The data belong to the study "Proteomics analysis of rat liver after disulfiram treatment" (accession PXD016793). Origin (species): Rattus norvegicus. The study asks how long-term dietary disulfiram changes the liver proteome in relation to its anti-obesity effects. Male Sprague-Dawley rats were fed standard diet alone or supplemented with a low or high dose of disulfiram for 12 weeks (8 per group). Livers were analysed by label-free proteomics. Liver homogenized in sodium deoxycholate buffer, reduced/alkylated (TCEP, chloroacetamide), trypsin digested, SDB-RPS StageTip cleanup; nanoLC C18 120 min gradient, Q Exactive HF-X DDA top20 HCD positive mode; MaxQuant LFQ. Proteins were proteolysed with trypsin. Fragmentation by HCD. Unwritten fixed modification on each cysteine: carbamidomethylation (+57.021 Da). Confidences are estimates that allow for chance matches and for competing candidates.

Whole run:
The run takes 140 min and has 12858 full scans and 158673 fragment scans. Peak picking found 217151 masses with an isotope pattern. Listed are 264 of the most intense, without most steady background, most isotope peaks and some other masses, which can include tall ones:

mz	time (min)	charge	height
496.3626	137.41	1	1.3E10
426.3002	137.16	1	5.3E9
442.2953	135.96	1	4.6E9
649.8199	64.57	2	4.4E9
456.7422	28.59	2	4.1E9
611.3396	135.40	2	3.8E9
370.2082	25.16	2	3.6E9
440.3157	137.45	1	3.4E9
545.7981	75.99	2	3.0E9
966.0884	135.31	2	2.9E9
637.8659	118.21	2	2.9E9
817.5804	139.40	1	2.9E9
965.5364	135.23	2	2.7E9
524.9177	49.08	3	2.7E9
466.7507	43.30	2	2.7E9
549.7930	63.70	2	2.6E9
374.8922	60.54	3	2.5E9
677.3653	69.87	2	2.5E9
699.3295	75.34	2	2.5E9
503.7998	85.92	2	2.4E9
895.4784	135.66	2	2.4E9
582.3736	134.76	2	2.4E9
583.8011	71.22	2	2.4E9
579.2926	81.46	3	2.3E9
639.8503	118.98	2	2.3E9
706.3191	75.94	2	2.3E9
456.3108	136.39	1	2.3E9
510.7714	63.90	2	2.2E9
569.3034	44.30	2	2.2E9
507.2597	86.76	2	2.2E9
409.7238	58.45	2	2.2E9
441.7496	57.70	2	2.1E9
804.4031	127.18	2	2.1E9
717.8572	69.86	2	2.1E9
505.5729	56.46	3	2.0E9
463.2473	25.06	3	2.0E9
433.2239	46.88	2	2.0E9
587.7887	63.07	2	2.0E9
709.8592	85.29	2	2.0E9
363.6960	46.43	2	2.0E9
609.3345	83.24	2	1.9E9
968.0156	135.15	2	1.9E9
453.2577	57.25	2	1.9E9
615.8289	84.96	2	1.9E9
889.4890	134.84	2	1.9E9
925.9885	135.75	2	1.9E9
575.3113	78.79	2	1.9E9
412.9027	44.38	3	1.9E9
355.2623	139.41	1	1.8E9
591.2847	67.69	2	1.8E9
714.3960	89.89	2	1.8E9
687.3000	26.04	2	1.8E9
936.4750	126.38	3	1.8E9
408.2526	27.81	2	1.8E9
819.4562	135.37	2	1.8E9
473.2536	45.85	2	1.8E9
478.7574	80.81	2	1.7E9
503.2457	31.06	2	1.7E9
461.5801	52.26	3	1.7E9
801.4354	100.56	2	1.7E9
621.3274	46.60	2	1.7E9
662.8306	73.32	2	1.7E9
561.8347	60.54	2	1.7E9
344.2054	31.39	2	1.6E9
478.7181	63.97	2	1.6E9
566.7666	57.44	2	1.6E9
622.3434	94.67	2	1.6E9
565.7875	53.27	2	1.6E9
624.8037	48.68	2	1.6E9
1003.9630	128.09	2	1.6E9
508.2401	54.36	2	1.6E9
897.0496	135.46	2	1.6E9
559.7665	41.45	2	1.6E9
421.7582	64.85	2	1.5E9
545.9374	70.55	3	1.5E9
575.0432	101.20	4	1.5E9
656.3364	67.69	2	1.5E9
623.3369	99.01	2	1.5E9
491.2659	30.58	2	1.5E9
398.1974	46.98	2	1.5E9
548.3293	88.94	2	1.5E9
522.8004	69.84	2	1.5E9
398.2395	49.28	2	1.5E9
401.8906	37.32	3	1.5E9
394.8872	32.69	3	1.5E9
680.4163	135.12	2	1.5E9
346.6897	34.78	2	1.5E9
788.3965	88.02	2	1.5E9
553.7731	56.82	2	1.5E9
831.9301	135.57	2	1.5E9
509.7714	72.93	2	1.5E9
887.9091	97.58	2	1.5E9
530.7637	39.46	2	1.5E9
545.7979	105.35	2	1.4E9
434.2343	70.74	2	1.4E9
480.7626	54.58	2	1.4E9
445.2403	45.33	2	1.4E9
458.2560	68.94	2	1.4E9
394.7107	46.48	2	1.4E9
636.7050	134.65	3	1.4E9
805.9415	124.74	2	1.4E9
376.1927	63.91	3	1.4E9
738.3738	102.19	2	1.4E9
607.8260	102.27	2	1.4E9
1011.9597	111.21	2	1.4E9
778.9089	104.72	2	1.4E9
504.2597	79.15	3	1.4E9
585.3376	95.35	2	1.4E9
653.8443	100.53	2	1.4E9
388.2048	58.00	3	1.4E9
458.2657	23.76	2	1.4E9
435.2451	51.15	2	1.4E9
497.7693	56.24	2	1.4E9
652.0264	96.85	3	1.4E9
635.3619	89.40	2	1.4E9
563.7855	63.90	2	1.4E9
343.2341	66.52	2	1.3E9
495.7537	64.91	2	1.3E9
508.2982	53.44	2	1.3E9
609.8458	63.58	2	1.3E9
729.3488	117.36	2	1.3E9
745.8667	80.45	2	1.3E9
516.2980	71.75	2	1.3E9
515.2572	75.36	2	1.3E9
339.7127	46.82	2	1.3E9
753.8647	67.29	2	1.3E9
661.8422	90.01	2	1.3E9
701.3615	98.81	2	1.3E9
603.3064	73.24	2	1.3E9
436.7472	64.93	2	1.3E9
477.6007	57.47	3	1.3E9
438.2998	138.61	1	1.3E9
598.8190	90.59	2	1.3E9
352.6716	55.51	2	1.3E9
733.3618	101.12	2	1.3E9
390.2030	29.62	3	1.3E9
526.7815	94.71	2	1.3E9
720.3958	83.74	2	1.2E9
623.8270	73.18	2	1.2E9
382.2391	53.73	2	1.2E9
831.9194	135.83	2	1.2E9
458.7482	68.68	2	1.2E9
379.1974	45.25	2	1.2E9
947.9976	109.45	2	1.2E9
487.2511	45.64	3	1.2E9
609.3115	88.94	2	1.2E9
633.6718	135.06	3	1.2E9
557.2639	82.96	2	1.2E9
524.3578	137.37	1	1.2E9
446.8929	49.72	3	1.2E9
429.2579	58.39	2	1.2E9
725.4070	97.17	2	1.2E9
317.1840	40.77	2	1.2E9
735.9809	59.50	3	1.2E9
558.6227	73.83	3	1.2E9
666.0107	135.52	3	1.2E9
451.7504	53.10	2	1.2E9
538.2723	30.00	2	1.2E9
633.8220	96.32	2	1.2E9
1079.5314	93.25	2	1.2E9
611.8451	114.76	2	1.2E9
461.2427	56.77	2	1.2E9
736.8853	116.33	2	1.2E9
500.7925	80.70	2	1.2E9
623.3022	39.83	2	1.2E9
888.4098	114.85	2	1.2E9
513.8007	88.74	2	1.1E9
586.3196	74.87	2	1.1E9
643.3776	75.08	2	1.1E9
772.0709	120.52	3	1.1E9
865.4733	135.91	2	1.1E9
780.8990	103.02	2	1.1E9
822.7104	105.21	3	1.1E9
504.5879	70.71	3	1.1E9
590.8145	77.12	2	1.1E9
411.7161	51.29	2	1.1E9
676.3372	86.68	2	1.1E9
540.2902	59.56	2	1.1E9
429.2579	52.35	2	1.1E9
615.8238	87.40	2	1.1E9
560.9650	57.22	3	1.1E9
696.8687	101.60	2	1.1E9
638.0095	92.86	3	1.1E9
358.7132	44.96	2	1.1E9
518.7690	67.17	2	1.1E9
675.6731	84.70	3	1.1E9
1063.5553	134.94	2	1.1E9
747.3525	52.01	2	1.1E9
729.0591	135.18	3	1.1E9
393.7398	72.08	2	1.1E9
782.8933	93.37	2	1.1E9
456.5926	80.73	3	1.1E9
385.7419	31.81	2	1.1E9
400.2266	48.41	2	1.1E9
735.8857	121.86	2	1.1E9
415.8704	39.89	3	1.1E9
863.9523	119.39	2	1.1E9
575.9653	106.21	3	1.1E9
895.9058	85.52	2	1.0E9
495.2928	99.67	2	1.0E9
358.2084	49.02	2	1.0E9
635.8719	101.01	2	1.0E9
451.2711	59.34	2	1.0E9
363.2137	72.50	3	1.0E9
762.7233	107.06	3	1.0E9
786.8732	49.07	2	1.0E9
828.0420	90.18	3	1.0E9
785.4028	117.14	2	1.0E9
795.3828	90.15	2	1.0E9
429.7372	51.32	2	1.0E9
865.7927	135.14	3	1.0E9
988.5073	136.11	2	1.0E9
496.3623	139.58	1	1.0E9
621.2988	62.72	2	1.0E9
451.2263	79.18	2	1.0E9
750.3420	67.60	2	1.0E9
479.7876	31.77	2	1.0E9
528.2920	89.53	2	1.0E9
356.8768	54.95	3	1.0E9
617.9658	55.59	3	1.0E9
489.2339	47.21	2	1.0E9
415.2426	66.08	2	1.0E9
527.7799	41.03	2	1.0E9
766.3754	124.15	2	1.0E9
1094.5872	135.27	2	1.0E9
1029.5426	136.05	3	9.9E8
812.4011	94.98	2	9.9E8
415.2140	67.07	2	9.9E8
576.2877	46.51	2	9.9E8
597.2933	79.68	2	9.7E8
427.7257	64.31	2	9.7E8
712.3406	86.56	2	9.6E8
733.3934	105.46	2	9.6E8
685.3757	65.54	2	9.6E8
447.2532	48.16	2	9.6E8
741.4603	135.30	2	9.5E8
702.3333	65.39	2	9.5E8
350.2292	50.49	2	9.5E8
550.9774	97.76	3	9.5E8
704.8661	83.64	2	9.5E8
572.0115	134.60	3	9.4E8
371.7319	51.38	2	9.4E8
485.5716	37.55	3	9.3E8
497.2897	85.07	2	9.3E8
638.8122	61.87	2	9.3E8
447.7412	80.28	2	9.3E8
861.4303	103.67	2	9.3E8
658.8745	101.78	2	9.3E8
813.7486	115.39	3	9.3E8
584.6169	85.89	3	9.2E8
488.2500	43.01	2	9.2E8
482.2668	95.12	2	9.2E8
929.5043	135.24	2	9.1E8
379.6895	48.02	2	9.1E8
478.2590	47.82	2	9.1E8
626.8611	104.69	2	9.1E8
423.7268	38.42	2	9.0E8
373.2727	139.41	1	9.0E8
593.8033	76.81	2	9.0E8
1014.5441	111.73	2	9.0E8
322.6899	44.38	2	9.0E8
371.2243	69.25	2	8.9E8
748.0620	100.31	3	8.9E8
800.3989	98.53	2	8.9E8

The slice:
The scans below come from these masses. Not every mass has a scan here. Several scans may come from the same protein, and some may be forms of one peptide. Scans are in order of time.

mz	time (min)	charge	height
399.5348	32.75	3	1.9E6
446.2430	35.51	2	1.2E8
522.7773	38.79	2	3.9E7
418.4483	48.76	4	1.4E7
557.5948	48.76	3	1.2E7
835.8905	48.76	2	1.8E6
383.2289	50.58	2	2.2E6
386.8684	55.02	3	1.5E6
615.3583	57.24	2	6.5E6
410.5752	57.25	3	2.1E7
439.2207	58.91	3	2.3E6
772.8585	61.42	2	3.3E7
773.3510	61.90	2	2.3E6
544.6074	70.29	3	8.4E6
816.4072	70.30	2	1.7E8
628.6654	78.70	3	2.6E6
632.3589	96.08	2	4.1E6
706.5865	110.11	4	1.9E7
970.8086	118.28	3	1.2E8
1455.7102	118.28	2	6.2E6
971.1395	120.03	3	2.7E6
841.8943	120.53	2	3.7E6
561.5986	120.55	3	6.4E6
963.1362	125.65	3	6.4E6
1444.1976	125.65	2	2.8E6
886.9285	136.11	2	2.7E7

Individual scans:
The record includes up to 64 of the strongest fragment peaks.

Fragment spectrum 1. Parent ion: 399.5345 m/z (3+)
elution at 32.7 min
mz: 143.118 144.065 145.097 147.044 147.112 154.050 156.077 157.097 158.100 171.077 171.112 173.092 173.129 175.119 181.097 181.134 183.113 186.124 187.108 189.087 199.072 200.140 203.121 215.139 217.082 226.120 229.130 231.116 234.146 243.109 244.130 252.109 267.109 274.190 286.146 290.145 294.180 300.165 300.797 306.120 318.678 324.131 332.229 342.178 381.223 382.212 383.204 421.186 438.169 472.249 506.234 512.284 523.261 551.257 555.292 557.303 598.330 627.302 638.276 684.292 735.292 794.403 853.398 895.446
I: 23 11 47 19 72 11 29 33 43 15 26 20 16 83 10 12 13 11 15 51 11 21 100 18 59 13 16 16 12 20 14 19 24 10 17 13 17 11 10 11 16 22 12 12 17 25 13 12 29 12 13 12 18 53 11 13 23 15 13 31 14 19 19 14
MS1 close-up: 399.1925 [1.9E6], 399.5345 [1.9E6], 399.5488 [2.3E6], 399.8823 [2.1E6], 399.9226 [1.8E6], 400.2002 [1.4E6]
Proposed sequence: HKHRSSSSDR
Reliability: 20%
Close rivals: SLGSMGADLAFK (prob. 15%)
The evidence is split between these peptides.
Assigned peaks (top candidate):
- y1, 175.12
- y2, 290.15
- y6, 638.28

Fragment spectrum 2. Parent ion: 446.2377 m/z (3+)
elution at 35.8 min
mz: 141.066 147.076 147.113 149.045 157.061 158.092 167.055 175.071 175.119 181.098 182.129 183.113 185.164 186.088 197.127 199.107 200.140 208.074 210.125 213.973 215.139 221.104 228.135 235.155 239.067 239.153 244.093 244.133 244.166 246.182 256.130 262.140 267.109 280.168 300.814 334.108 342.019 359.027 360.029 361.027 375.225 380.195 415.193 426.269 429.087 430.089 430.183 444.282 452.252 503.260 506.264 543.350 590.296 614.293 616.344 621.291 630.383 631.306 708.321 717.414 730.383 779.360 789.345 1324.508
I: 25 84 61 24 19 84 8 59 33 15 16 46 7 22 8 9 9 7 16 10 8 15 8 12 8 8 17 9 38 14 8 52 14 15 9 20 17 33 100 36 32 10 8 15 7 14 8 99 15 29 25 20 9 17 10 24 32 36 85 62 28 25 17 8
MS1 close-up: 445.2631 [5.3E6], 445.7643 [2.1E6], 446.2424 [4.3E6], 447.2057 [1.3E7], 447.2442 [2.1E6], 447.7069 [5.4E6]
Proposed sequence: QVIEHVQAQER
Reliability: 90%
Close rivals: n/a
Assigned peaks:
- y1-NH3, 158.09
- y1, 175.12
- a2, 200.14
- b2-H2O, 210.13
- b2, 228.14
- y3-NH3, 415.19
- b4-H2O, 452.25
- y4, 503.26
- b5-NH3, 590.30
- y5-NH3, 614.29
- y5, 631.31
- y6, 730.38
Probably co-isolated: NASDMIDK (2+, m/z 447.21): y1 147.11, b2 186.09, y2 262.14, y3 375.23, y4 506.26, y5 621.29, y6 708.32, y7 779.36

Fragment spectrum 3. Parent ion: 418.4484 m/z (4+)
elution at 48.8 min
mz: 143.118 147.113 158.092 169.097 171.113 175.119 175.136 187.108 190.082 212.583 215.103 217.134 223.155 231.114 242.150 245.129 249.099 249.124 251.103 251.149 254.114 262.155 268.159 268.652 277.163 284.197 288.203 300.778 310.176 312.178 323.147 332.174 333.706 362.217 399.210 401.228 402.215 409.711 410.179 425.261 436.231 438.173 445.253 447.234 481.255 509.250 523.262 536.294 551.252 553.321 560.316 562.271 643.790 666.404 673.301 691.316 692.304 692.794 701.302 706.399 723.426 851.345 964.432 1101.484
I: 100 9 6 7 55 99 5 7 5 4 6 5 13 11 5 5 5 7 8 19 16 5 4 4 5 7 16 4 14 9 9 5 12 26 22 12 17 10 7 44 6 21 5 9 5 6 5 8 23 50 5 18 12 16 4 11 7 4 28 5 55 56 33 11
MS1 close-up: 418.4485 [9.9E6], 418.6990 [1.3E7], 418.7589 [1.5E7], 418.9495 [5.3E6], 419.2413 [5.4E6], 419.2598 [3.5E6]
Proposed sequence: VAVDGQHICEYSHR
Reliability: 99%
Close rivals: n/a
Assigned peaks:
- a2, 143.12
- y1-NH3, 158.09
- b2, 171.11
- y1, 175.12
- int VD-CO, 187.11
- int VD, 215.10
- int HI-CO, 223.16
- int YS, 251.10
- int HI, 251.15
- y2, 312.18
- int GQH, 323.15
- y3, 399.21
- int GQHI, 436.23
- int DGQH, 438.17
- y8(2+), 551.25
- y4, 562.27
- y10(2+), 643.79
- y5-H2O, 673.30
- y5, 691.32
- y11-H2O(2+), 692.30
- y11-NH3(2+), 692.79
- y11(2+), 701.30
- y6, 851.35
- y7, 964.43
- y8, 1101.48

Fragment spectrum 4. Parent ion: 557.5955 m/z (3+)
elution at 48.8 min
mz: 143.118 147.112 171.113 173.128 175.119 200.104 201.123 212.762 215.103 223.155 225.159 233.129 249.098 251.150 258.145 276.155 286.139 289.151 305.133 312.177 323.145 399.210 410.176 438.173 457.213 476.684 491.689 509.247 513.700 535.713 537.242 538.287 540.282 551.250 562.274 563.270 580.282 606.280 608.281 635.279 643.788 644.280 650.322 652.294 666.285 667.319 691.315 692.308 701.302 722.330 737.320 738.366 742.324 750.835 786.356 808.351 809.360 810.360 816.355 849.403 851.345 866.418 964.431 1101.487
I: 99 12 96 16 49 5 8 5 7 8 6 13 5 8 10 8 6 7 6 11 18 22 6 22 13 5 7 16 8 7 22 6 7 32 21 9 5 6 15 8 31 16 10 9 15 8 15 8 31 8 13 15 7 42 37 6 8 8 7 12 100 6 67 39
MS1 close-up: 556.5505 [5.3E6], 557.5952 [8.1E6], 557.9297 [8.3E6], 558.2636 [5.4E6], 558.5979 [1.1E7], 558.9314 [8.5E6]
Same neutral mass as scan 3, in a different charge state and at about the same time. Recurring here: scan 3's y4, y5, y6, y7, y8, y8(2+), y10(2+) and y11(2+).
Proposed sequence: VAVDGQHICEYSHR
Reliability: 99%
Close rivals: n/a
Assigned peaks:
- a2, 143.12
- b2, 171.11
- y1, 175.12
- int VD, 215.10
- int HI-CO, 223.16
- int HI, 251.15
- int AVD, 286.14
- y2, 312.18
- int GQH, 323.15
- y3, 399.21
- int DGQH, 438.17
- y8(2+), 551.25
- y4, 562.27
- y10-NH3(2+), 635.28
- y10(2+), 643.79
- y5, 691.32
- y11(2+), 701.30
- y12-NH3(2+), 742.32
- y12(2+), 750.84
- y13(2+), 786.36
- y6, 851.35
- y7, 964.43
- y8, 1101.49

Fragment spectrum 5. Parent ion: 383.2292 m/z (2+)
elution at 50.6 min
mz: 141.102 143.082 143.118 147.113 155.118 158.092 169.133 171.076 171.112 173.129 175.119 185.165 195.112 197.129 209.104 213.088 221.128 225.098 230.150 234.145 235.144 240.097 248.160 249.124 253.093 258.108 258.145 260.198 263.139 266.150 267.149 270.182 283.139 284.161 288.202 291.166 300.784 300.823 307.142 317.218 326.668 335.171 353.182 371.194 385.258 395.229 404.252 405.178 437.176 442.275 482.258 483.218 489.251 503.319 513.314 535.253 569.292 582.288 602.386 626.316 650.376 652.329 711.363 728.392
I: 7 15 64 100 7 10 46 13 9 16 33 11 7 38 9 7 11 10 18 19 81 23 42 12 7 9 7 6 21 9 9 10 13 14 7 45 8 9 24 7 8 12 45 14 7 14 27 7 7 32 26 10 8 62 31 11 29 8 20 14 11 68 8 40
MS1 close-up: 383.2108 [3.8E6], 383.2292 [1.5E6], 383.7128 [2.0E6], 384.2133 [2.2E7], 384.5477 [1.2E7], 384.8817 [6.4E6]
Proposed sequence: YVVLGSK
Reliability: 99%
Close rivals: n/a
Assigned peaks:
- y1, 147.11
- y2, 234.15
- a2, 235.14
- int LGS, 258.15
- b2, 263.14
- int VLG, 270.18
- y3, 291.17
- y4, 404.25
- y5, 503.32
- y6, 602.39
Probably co-isolated: GLPDDHAGPIR (3+, m/z 383.20): b2 171.11, y1 175.12, y2 288.20, y3 385.26, y4 442.28, y5 513.31, y6 650.38

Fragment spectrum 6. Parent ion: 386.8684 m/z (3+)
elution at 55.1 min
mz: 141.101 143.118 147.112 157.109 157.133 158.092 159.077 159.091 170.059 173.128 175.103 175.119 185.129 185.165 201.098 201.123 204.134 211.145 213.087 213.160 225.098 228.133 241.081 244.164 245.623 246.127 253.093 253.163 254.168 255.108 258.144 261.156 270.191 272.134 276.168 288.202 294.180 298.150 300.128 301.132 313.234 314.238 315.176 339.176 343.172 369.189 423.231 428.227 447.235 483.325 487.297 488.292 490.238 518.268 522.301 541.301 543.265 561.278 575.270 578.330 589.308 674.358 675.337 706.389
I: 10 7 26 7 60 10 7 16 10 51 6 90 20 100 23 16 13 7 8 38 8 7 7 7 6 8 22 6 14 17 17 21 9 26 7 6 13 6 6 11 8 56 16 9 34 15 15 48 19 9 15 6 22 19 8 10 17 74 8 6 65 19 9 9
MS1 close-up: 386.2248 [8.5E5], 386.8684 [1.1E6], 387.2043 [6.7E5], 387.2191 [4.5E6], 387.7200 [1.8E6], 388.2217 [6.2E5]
Proposed sequence: none found

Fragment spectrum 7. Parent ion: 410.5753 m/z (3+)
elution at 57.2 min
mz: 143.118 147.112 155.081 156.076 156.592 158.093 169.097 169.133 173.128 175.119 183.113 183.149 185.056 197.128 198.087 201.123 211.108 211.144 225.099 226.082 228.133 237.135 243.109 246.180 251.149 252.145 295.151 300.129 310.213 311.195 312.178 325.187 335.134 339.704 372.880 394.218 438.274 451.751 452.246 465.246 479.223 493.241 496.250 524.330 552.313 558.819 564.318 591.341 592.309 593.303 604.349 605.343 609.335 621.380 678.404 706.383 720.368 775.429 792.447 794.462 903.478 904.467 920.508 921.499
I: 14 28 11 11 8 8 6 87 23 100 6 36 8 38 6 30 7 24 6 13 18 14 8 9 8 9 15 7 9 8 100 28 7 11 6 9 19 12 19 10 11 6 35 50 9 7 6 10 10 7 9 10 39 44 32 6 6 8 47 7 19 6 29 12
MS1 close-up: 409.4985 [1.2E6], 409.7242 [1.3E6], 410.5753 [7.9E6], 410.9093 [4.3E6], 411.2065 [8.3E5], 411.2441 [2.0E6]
Proposed sequence: LPVQNGPIVHR
Reliability: 99%
Close rivals: n/a
Assigned peaks:
- int GP, 155.08
- y2(2+), 156.59
- y1-NH3, 158.09
- int PV-CO, 169.13
- y1, 175.12
- a2, 183.15
- int PV, 197.13
- b2, 211.14
- int VQ, 228.13
- int VH, 237.14
- int QN, 243.11
- y2-NH3, 295.15
- int QNG, 300.13
- b3, 310.21
- y5(2+), 311.20
- y2, 312.18
- int PVQ, 325.19
- y6(2+), 339.70
- y10(3+), 372.88
- y3-NH3, 394.22
- b4, 438.27
- y8-NH3(2+), 452.25
- int PVQNG, 496.25
- y4, 524.33
- b5, 552.31
- y10(2+), 558.82
- b6-NH3, 592.31
- int PVQNGP, 593.30
- b6, 609.34
- y5, 621.38
- y6, 678.40
- b7, 706.38
- y7, 792.45
- y8-NH3, 903.48
- y8, 920.51

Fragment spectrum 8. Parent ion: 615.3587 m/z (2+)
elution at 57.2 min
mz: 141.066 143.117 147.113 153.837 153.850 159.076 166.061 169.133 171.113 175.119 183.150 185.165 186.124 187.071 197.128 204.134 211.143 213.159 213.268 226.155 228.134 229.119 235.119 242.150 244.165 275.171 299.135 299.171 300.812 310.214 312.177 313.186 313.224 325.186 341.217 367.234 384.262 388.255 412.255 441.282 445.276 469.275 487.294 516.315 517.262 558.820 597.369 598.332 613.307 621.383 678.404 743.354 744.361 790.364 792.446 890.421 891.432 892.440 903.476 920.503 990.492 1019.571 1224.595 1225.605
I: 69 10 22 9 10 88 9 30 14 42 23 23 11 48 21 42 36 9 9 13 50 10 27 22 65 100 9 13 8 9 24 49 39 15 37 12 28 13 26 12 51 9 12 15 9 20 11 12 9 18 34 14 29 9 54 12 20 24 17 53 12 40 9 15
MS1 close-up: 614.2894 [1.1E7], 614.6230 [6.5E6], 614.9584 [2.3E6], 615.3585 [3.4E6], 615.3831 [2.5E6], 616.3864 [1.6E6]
The same neutral mass as scan 7, in a different charge state and at about the same time. Shared peaks include scan 7's b3, y1, y2, y5, y6, y7, y8 and y10(2+).
Proposed sequence: LPVQNGPIVHR
Reliability: 99%
Close rivals: n/a
Assigned peaks:
- y1, 175.12
- a2, 183.15
- b2, 211.14
- b3, 310.21
- y2, 312.18
- int PVQ, 325.19
- int GPIV, 367.23
- y10(2+), 558.82
- y5, 621.38
- y6, 678.40
- y7, 792.45
- y8-NH3, 903.48
- y8, 920.50
- y9, 1019.57

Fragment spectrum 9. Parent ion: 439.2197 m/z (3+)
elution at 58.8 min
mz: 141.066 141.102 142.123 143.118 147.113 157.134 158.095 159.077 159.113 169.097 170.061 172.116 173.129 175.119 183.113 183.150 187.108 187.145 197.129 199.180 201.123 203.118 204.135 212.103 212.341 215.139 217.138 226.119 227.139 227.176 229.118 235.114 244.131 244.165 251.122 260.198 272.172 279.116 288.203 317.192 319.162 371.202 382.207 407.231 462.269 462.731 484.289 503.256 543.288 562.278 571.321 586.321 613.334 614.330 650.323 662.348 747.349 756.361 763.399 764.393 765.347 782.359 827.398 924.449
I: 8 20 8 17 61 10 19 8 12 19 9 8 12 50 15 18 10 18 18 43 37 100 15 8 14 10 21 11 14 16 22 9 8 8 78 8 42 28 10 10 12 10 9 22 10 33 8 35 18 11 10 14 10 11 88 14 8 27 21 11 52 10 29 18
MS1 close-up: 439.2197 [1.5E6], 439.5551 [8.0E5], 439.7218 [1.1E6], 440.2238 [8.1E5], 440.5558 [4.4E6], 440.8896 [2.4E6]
Proposed sequence: FMLPAGHTQGEK
Reliability: 99%
Close rivals: n/a
Assigned peaks:
- y1, 147.11
- int PAG, 226.12
- a2, 251.12
- b2, 279.12
- y9(2+), 462.73
- y5, 562.28
- y7, 756.36
- y8, 827.40
- y9, 924.45

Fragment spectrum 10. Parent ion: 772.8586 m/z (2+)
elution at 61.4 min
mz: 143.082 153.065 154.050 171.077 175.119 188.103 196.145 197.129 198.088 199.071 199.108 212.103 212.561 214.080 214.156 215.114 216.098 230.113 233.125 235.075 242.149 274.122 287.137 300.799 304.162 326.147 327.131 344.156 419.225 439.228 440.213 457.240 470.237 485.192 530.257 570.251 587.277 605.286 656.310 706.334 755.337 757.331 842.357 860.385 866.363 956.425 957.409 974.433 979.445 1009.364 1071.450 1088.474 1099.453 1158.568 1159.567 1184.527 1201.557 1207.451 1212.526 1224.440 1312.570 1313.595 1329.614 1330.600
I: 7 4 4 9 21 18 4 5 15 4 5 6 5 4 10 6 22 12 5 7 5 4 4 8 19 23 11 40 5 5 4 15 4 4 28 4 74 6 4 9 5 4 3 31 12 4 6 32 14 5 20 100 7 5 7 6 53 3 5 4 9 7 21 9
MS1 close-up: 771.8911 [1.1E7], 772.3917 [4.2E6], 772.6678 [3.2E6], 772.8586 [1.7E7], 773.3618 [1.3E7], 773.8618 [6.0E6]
Proposed sequence: NTQINNSWGPEER
Reliability: 99%
Close rivals: n/a
Assigned peaks:
- y1, 175.12
- a2, 188.10
- b2-H2O, 198.09
- b2-NH3, 199.07
- int TQ-H2O, 212.10
- int QI-CO, 214.16
- b2, 216.10
- int TQ, 230.11
- int QI, 242.15
- y2-NH3, 287.14
- y2, 304.16
- b3-H2O, 326.15
- b3-NH3, 327.13
- b3, 344.16
- b4-H2O, 439.23
- b4-NH3, 440.21
- b4, 457.24
- int QINN, 470.24
- y4, 530.26
- y5-NH3, 570.25
- y5, 587.28
- y11-H2O(2+), 656.31
- b7-NH3, 755.34
- y7, 860.39
- y8-H2O, 956.43
- y8-NH3, 957.41
- y8, 974.43
- y9-NH3, 1071.45
- y9, 1088.47
- y10-NH3, 1184.53
- y10, 1201.56
- y11, 1329.61

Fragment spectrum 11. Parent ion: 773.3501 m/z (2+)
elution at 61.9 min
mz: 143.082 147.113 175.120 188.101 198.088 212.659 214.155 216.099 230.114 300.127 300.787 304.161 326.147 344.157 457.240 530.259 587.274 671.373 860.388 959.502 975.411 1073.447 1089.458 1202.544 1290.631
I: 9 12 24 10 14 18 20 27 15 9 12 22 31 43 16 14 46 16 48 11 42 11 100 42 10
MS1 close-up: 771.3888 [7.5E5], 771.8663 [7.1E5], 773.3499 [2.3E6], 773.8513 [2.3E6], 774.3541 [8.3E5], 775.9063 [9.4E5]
Against scan 10, the neutral mass is about 0.98 Da heavier. Shared peaks include that scan's b2, b3, b4, y1, y2, y4, y5 and y7. Moved by the same mass: scan 10's y8 to 975.41, y9 to 1089.46, y10 to 1202.54.
Proposed sequence: NTQINN[+0.9840]SWGPEER
Reliability: 99%
Close rivals: n/a
Assigned peaks:
- y1, 175.12
- a2, 188.10
- b2-H2O, 198.09
- b2, 216.10
- int TQ, 230.11
- y2, 304.16
- b3-H2O, 326.15
- b3, 344.16
- b4, 457.24
- y4, 530.26
- y5, 587.27
- y7, 860.39
- y8, 975.41
- y9, 1089.46
- y10, 1202.54

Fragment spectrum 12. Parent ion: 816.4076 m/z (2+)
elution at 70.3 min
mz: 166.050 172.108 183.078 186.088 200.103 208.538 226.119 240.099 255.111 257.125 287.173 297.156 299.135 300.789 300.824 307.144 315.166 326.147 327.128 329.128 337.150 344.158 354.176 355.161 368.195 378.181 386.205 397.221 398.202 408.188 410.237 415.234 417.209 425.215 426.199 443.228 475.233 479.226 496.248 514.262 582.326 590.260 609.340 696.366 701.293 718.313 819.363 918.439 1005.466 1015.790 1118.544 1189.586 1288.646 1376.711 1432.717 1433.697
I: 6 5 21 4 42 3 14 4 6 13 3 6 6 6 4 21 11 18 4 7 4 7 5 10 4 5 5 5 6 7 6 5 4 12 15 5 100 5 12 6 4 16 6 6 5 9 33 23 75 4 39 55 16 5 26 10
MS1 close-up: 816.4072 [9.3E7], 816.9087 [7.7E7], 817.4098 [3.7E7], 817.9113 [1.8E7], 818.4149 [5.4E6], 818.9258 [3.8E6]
Proposed sequence: AQGSVALSVTQDPACK
Reliability: 99%
Close rivals: n/a
Assigned peaks:
- a2, 172.11
- b2-NH3, 183.08
- int QG, 186.09
- b2, 200.10
- b3-NH3, 240.10
- b3, 257.13
- y2, 307.14
- int GSVA, 315.17
- b4-H2O, 326.15
- b4-NH3, 327.13
- int PAC, 329.13
- b4, 344.16
- y3, 378.18
- b5-H2O, 425.22
- b5-NH3, 426.20
- b5, 443.23
- y4, 475.23
- b6-H2O, 496.25
- b6, 514.26
- y5, 590.26
- b7-H2O, 609.34
- b8-H2O, 696.37
- y6-NH3, 701.29
- y6, 718.31
- y7, 819.36
- y8, 918.44
- y9, 1005.47
- y10, 1118.54
- y11, 1189.59
- y12, 1288.65
- y14, 1432.72

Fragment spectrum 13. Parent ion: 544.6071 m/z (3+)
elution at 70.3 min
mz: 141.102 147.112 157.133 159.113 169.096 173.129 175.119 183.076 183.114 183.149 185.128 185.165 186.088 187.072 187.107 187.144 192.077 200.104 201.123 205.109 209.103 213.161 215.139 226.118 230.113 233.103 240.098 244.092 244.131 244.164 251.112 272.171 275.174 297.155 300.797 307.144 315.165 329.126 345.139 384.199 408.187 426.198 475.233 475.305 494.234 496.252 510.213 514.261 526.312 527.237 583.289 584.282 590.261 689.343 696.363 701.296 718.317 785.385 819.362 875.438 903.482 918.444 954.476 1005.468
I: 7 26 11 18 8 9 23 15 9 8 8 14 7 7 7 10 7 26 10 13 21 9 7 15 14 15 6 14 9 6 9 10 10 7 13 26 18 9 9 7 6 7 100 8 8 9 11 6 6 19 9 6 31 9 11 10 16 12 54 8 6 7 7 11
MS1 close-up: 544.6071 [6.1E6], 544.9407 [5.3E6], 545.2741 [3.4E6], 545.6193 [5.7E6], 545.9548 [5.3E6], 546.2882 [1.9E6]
Same neutral mass as scan 12, in a different charge state and at about the same time. The peaks in common include scan 12's b6, y2, y4, y5, y6, y7, y8 and y9.
Proposed sequence: AQGSVALSVTQDPACK
Reliability: 99%
Close rivals: n/a
Assigned peaks:
- int PA-CO, 141.10
- y1, 147.11
- int AL-CO, 157.13
- int SV-CO, 159.11
- int PA, 169.10
- int LS-CO, 173.13
- b2-NH3, 183.08
- int LS-H2O, 183.11
- int AL, 185.13
- int QG, 186.09
- int SV, 187.11
- b2, 200.10
- int LS, 201.12
- int GSV-H2O, 226.12
- int TQ, 230.11
- b3-NH3, 240.10
- int QD, 244.09
- int GSV, 244.13
- y2, 307.14
- int GSVA, 315.17
- int PAC, 329.13
- int TQD, 345.14
- b5-NH3, 426.20
- y4, 475.23
- y9-H2O(2+), 494.23
- b6-H2O, 496.25
- b6, 514.26
- y5, 590.26
- b8-H2O, 696.36
- y6-NH3, 701.30
- y6, 718.32
- y7, 819.36
- y8, 918.44
- y9, 1005.47

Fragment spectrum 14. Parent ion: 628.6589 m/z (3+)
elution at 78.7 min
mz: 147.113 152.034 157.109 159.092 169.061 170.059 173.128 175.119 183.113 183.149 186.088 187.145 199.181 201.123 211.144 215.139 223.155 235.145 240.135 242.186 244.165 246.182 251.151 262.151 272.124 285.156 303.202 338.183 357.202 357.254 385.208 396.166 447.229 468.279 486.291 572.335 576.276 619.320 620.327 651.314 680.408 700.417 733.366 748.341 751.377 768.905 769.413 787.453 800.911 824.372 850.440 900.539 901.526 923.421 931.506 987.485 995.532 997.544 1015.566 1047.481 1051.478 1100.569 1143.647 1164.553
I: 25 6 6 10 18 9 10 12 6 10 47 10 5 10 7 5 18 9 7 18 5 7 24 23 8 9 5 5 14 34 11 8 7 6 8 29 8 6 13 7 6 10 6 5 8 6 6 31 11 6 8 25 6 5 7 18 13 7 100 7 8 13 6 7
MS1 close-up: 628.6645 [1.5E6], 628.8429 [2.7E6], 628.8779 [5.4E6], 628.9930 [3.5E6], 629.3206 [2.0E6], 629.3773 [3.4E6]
Proposed sequence: HLLEDSEKEDLN[+0.9840]ITVK
Reliability: 25%
Close rivals: HLLEDSEKEDLNITVK isolated at M+1 (prob. 20%)
Deamidation and a 13C precursor both add about 1 Da.
Assigned peaks (top candidate):
- y1, 147.11
- a2, 223.16
- y2, 246.18
- b2, 251.15
- b7, 824.37

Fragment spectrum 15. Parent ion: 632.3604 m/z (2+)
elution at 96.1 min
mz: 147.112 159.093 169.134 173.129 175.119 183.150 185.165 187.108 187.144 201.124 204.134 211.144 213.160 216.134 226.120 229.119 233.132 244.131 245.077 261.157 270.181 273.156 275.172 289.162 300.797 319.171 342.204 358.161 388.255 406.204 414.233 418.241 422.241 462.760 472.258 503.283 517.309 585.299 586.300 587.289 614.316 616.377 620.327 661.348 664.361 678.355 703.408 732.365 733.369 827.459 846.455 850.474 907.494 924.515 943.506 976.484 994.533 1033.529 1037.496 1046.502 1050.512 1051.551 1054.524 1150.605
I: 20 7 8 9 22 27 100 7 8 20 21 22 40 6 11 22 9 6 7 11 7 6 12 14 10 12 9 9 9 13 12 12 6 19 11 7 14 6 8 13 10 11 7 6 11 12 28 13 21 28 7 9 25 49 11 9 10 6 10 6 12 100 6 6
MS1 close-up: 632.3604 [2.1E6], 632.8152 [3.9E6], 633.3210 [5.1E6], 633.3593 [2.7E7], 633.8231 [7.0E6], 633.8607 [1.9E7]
Proposed sequence: LVGSGFSVVVGSR
Reliability: 90%
Close rivals: n/a
Assigned peaks:
- y1, 175.12
- a2, 185.17
- int SV, 187.11
- b2, 213.16
- int VGS-H2O, 226.12
- int VGS, 244.13
- b3, 270.18
- y3, 319.17
- b5, 414.23
- y4, 418.24
- y5, 517.31
- y6, 616.38
- y7, 703.41
- y8, 850.47
- y9, 907.49
- y10, 994.53
- y11-H2O, 1033.53
- y11, 1051.55
- y12, 1150.61
Probably co-isolated: IDIPPGAVLENK (2+, m/z 633.36): y1 147.11, b2 229.12, y2 261.16, b3 342.20, y4 503.28, b7 664.36, y8 827.46, y9 924.52

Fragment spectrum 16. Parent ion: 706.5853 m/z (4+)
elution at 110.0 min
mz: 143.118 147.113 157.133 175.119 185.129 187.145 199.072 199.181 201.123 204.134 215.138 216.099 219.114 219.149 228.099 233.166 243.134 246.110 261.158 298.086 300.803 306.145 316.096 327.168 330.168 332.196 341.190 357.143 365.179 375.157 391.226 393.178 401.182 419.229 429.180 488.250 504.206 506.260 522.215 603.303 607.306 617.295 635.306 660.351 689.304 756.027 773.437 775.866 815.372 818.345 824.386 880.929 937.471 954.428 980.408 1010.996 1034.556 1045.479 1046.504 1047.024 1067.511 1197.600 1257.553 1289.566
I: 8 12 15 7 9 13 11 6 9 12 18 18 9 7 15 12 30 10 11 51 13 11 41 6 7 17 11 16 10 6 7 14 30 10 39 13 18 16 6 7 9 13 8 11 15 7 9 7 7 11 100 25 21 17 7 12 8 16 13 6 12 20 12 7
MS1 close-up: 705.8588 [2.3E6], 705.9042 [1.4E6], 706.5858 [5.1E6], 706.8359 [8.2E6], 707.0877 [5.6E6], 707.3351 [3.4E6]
Proposed sequence: unassigned

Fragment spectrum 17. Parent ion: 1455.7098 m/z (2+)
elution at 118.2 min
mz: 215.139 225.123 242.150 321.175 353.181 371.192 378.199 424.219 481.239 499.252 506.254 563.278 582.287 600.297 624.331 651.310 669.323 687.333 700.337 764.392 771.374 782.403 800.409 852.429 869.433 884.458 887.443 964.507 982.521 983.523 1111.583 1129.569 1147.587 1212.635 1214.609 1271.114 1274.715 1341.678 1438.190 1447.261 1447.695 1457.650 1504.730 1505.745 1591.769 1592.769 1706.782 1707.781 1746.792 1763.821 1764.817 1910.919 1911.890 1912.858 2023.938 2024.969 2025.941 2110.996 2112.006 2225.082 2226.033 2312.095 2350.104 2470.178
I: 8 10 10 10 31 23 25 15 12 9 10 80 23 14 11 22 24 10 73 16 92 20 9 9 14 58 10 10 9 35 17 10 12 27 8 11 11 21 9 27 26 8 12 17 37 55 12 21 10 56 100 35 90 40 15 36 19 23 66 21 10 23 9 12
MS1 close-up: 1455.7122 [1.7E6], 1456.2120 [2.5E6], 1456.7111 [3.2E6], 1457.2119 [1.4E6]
Proposed sequence: ELQAGTSLSLFGDSYETQVIAHGQGSSK
Reliability: 99%
Close rivals: n/a
Assigned peaks:
- a2, 215.14
- b2-H2O, 225.12
- int LQ, 242.15
- y3, 321.18
- b3-H2O, 353.18
- b3, 371.19
- y4, 378.20
- b4-H2O, 424.22
- b5-H2O, 481.24
- b5, 499.25
- y5, 506.25
- y6, 563.28
- b6-H2O, 582.29
- b6, 600.30
- b7-H2O, 669.32
- b7, 687.33
- y7, 700.34
- y8, 771.37
- b8-H2O, 782.40
- b8, 800.41
- b9-H2O, 869.43
- y9, 884.46
- b9, 887.44
- b10-H2O, 982.52
- y10, 983.52
- y11, 1111.58
- b11-H2O, 1129.57
- b11, 1147.59
- y12, 1212.64
- y13, 1341.68
- y14, 1504.73
- y14 isotope, 1505.75
- y15, 1591.77
- y15 isotope, 1592.77
- y16, 1706.78
- y16 isotope, 1707.78
- y17-NH3, 1746.79
- y17, 1763.82
- y17 isotope, 1764.82
- y18, 1910.92
- y19, 2023.94
- y20, 2111.00

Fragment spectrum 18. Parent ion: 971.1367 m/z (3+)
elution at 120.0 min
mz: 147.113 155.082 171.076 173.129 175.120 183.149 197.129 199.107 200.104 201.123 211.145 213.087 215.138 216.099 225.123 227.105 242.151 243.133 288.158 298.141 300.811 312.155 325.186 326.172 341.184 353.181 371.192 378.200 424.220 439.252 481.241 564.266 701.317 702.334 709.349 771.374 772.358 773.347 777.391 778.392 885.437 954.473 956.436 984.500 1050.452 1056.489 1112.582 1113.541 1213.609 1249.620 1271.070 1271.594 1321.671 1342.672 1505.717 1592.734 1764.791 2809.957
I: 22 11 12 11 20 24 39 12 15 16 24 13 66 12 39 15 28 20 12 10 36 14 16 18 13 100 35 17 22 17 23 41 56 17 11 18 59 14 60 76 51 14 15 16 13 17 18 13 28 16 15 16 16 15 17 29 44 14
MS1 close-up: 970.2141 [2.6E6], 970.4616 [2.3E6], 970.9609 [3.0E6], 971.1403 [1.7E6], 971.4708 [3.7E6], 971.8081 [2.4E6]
Compared with scan 17, this peptide measures about 0.98 Da heavier. The peaks in common include that scan's b3 and y4. Shifted by that mass: that scan's y6 to 564.27, y7 to 701.32, y8 to 772.36, y9 to 885.44, y10 to 984.50.
Proposed sequence: ELQAGTSLSLFGDSYETQVIAHGQ[+0.9840]GSSK
Reliability: 95%
Close rivals: n/a
Assigned peaks:
- y1, 147.11
- int SL-CO, 173.13
- int QA, 200.10
- int SL, 201.12
- a2, 215.14
- b2-H2O, 225.12
- int LQ, 242.15
- b2, 243.13
- b3-H2O, 353.18
- b3, 371.19
- y4, 378.20
- b4-H2O, 424.22
- b5-H2O, 481.24
- y6, 564.27
- y7, 701.32
- y8, 772.36
- y9, 885.44
- y18(2+), 956.44
- y10, 984.50
- y20(2+), 1056.49
- y11, 1112.58
- y12, 1213.61
- y13, 1342.67
- y14, 1505.72
- y15, 1592.73
- y17, 1764.79

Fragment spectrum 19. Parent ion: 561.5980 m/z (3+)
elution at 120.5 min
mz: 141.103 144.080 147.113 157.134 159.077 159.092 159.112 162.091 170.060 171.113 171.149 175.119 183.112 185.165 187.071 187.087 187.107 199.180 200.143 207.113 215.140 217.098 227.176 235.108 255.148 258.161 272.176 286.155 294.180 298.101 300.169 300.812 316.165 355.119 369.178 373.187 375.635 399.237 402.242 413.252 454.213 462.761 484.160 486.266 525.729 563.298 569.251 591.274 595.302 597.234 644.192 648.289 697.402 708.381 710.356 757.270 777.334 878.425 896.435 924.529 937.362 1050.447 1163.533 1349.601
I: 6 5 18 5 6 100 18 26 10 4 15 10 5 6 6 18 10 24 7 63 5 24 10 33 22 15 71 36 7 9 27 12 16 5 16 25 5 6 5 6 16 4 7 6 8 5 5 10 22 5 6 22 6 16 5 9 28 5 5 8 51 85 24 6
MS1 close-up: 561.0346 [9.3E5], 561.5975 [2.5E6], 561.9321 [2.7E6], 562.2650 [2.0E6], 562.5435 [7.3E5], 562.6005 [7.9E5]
Proposed sequence: FSVWILCEGHCFK
Reliability: 99%
Close rivals: n/a
Assigned peaks:
- y1, 147.11
- int EG-CO, 159.08
- imm. W, 159.09
- int SV-CO, 159.11
- int EG, 187.07
- int SV, 187.11
- int IL-CO, 199.18
- a2, 207.11
- b2-H2O, 217.10
- int IL, 227.18
- b2, 235.11
- int VW-CO, 258.16
- int WI-CO, 272.18
- int VW, 286.16
- y2, 294.18
- int WI, 300.17
- b3-H2O, 316.17
- int GHC, 355.12
- int SVW, 373.19
- int VWI, 399.24
- int WIL, 413.25
- y3, 454.21
- int CEGH, 484.16
- y8(2+), 525.73
- y4, 591.27
- y5, 648.29
- y6, 777.33
- y7, 937.36
- y8, 1050.45
- y9, 1163.53
- y10, 1349.60

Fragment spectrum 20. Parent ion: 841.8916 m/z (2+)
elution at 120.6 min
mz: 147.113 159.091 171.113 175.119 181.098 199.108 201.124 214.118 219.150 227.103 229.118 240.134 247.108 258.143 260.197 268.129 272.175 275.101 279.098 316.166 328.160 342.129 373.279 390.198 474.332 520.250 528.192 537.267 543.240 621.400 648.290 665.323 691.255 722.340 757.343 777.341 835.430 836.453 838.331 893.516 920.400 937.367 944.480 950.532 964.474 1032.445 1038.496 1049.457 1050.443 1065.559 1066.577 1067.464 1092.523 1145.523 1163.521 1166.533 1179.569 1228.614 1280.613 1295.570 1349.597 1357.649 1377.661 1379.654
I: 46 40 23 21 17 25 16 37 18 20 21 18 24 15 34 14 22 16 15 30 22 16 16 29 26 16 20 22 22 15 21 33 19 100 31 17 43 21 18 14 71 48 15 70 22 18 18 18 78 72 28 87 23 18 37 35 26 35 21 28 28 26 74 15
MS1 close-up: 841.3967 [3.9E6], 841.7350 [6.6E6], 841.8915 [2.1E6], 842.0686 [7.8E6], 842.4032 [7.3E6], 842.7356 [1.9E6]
Same neutral mass as scan 19, at another charge and at about the same time. The peaks in common include scan 19's y1, y5, y6, y7, y8, y9 and y10.
Proposed sequence: FSVWILCEGHCFK
Reliability: 99%
Close rivals: n/a
Assigned peaks:
- y1, 147.11
- imm. W, 159.09
- b3-H2O, 316.17
- b4, 520.25
- y5, 648.29
- y6, 777.34
- y7, 937.37
- y8-H2O, 1032.45
- y8, 1050.44
- b9, 1092.52
- y9-H2O, 1145.52
- y9, 1163.52
- y10, 1349.60

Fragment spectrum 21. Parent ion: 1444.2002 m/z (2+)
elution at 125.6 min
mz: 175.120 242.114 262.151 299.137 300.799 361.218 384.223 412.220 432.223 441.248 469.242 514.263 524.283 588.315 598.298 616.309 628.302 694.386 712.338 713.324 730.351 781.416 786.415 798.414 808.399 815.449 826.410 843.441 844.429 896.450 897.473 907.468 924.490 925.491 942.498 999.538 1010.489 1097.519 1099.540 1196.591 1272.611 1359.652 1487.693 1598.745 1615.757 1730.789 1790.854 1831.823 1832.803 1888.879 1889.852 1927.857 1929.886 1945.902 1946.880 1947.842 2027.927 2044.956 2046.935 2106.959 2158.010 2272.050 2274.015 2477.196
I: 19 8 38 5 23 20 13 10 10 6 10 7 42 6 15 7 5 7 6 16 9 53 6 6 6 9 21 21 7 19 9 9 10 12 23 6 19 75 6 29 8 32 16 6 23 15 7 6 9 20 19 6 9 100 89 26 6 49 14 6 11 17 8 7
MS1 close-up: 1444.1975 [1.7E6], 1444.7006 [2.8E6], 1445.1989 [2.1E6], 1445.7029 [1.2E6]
Proposed sequence: GPSGLGFNIVGGTDQQYVSNDSGIYVSR
Reliability: 99%
Close rivals: n/a
Assigned peaks:
- y1, 175.12
- b3, 242.11
- y2, 262.15
- b4, 299.14
- y3, 361.22
- a5, 384.22
- b5, 412.22
- int LGFN, 432.22
- a6, 441.25
- b6, 469.24
- y4, 524.28
- a7, 588.32
- b7-H2O, 598.30
- b7, 616.31
- y6, 694.39
- b8-H2O, 712.34
- b8-NH3, 713.32
- b8, 730.35
- y7, 781.42
- y14(2+), 808.40
- b9-NH3, 826.41
- b9, 843.44
- y8, 896.45
- b10-H2O, 924.49
- b10-NH3, 925.49
- b10, 942.50
- b11, 999.54
- y9, 1010.49
- y10, 1097.52
- y11, 1196.59
- b14, 1272.61
- y12, 1359.65
- y13, 1487.69
- y14-NH3, 1598.75
- y14, 1615.76
- y15, 1730.79
- b18, 1790.85
- y16, 1831.82
- y17, 1888.88
- y18-H2O, 1927.86
- y18, 1945.90
- y19-NH3, 2027.93
- y19, 2044.96
- b21, 2106.96
- y20, 2158.01
- y21, 2272.05

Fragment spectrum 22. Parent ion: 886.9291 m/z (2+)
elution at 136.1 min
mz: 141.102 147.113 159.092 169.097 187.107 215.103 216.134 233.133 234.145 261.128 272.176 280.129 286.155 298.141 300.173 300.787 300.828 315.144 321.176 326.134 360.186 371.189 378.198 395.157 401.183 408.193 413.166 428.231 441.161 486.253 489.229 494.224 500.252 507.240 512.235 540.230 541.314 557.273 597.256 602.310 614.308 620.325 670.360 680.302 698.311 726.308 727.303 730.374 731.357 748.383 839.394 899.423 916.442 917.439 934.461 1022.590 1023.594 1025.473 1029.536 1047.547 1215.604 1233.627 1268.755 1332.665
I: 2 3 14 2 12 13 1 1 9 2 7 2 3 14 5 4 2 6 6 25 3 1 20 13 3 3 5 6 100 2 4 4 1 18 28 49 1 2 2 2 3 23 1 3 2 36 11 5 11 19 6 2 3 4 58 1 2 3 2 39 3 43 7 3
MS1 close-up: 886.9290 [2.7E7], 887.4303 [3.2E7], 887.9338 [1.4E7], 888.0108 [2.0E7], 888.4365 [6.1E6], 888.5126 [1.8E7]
Proposed sequence: [-17.0265]-QDVDVWLWQLEGSSK
Reliability: 99%
Close rivals: n/a
Assigned peaks:
- y1, 147.11
- imm. W, 159.09
- int DV-CO, 187.11
- int DV, 215.10
- y2-H2O, 216.13
- y2, 234.15
- int WL-CO, 272.18
- int VW, 286.16
- a3, 298.14
- int WL, 300.17
- int WQ, 315.14
- y3, 321.18
- b3, 326.13
- y4-H2O, 360.19
- int QLE, 371.19
- y4, 378.20
- int DVW, 401.18
- a4, 413.17
- int LWQ, 428.23
- b4, 441.16
- int WLW, 486.25
- y5-H2O, 489.23
- int VDVW, 500.25
- y5, 507.24
- a5, 512.24
- b5, 540.23
- int LWQL, 541.31
- int WQLE, 557.27
- y6-H2O, 602.31
- int WLWQ, 614.31
- y6, 620.33
- a6, 698.31
- b6, 726.31
- y7-H2O, 730.37
- y7-NH3, 731.36
- y7, 748.38
- b7, 839.39
- y8-NH3, 917.44
- y8, 934.46
- b8, 1025.47
- y9-H2O, 1029.54
- y9, 1047.55
- y10, 1233.63

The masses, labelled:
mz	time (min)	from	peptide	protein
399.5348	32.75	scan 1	HKHRSSSSDR (only a guess)	-
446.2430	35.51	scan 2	QVIEHVQAQER	Pml
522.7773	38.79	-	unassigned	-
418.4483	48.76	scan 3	VAVDGQHICEYSHR	Lgals5
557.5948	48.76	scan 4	VAVDGQHICEYSHR	Lgals5
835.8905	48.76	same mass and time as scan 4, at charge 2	VAVDGQHICEYSHR	Lgals5
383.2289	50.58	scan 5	YVVLGSK	Txnl4a
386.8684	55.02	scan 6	unassigned	-
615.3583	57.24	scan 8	LPVQNGPIVHR	Synj2bp
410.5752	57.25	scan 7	LPVQNGPIVHR	Synj2bp
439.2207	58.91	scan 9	FMLPAGHTQGEK	Steap3
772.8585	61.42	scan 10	NTQINNSWGPEER	Lgals5 (or a close relative)
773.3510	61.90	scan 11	NTQINN[+0.9840]SWGPEER	Lgals5 (or a close relative)
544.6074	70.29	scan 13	AQGSVALSVTQDPACK	Haao
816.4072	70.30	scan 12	AQGSVALSVTQDPACK	Haao
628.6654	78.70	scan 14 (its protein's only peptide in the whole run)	HLLEDSEKEDLN[+0.9840]ITVK (only a guess)	Oma1, if the peptide is right (rests on one peptide)
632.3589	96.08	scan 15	LVGSGFSVVVGSR	Steap3
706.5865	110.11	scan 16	unassigned	-
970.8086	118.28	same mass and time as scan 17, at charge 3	ELQAGTSLSLFGDSYETQVIAHGQGSSK	Haao
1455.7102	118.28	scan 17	ELQAGTSLSLFGDSYETQVIAHGQGSSK	Haao
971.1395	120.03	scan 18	ELQAGTSLSLFGDSYETQVIAHGQ[+0.9840]GSSK	Haao
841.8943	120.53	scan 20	FSVWILCEGHCFK	Lgals5 (or a close relative)
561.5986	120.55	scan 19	FSVWILCEGHCFK	Lgals5 (or a close relative)
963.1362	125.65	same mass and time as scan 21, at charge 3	GPSGLGFNIVGGTDQQYVSNDSGIYVSR	Synj2bp
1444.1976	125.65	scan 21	GPSGLGFNIVGGTDQQYVSNDSGIYVSR	Synj2bp
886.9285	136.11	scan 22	[-17.0265]-QDVDVWLWQLEGSSK	Haao

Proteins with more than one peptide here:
- Scans 3, 4, 10, 11, 19 and 20: 3 peptides of Galectin-5 (Lgals5, P47967). These scans cover residues 70-82 and 96-122 of its 145 residues. 2 of the peptides could also come from a close relative.
- Scans 7, 8 and 21: 2 peptides of Synaptojanin-2-binding protein (Synj2bp, Q9WVJ4). These scans cover residues 19-46 and 100-110 of its 145 residues.
- Scans 9 and 15: 2 peptides of Metalloreductase STEAP3 (Steap3, Q5RKL5). These scans cover residues 47-59 and 473-484 of its 488 residues.
- Scans 12, 13, 17, 18 and 22: 3 peptides of 3-hydroxyanthranilate 3,4-dioxygenase (Haao, P46953). These scans cover residues 193-220, 224-238 and 267-282 of its 286 residues.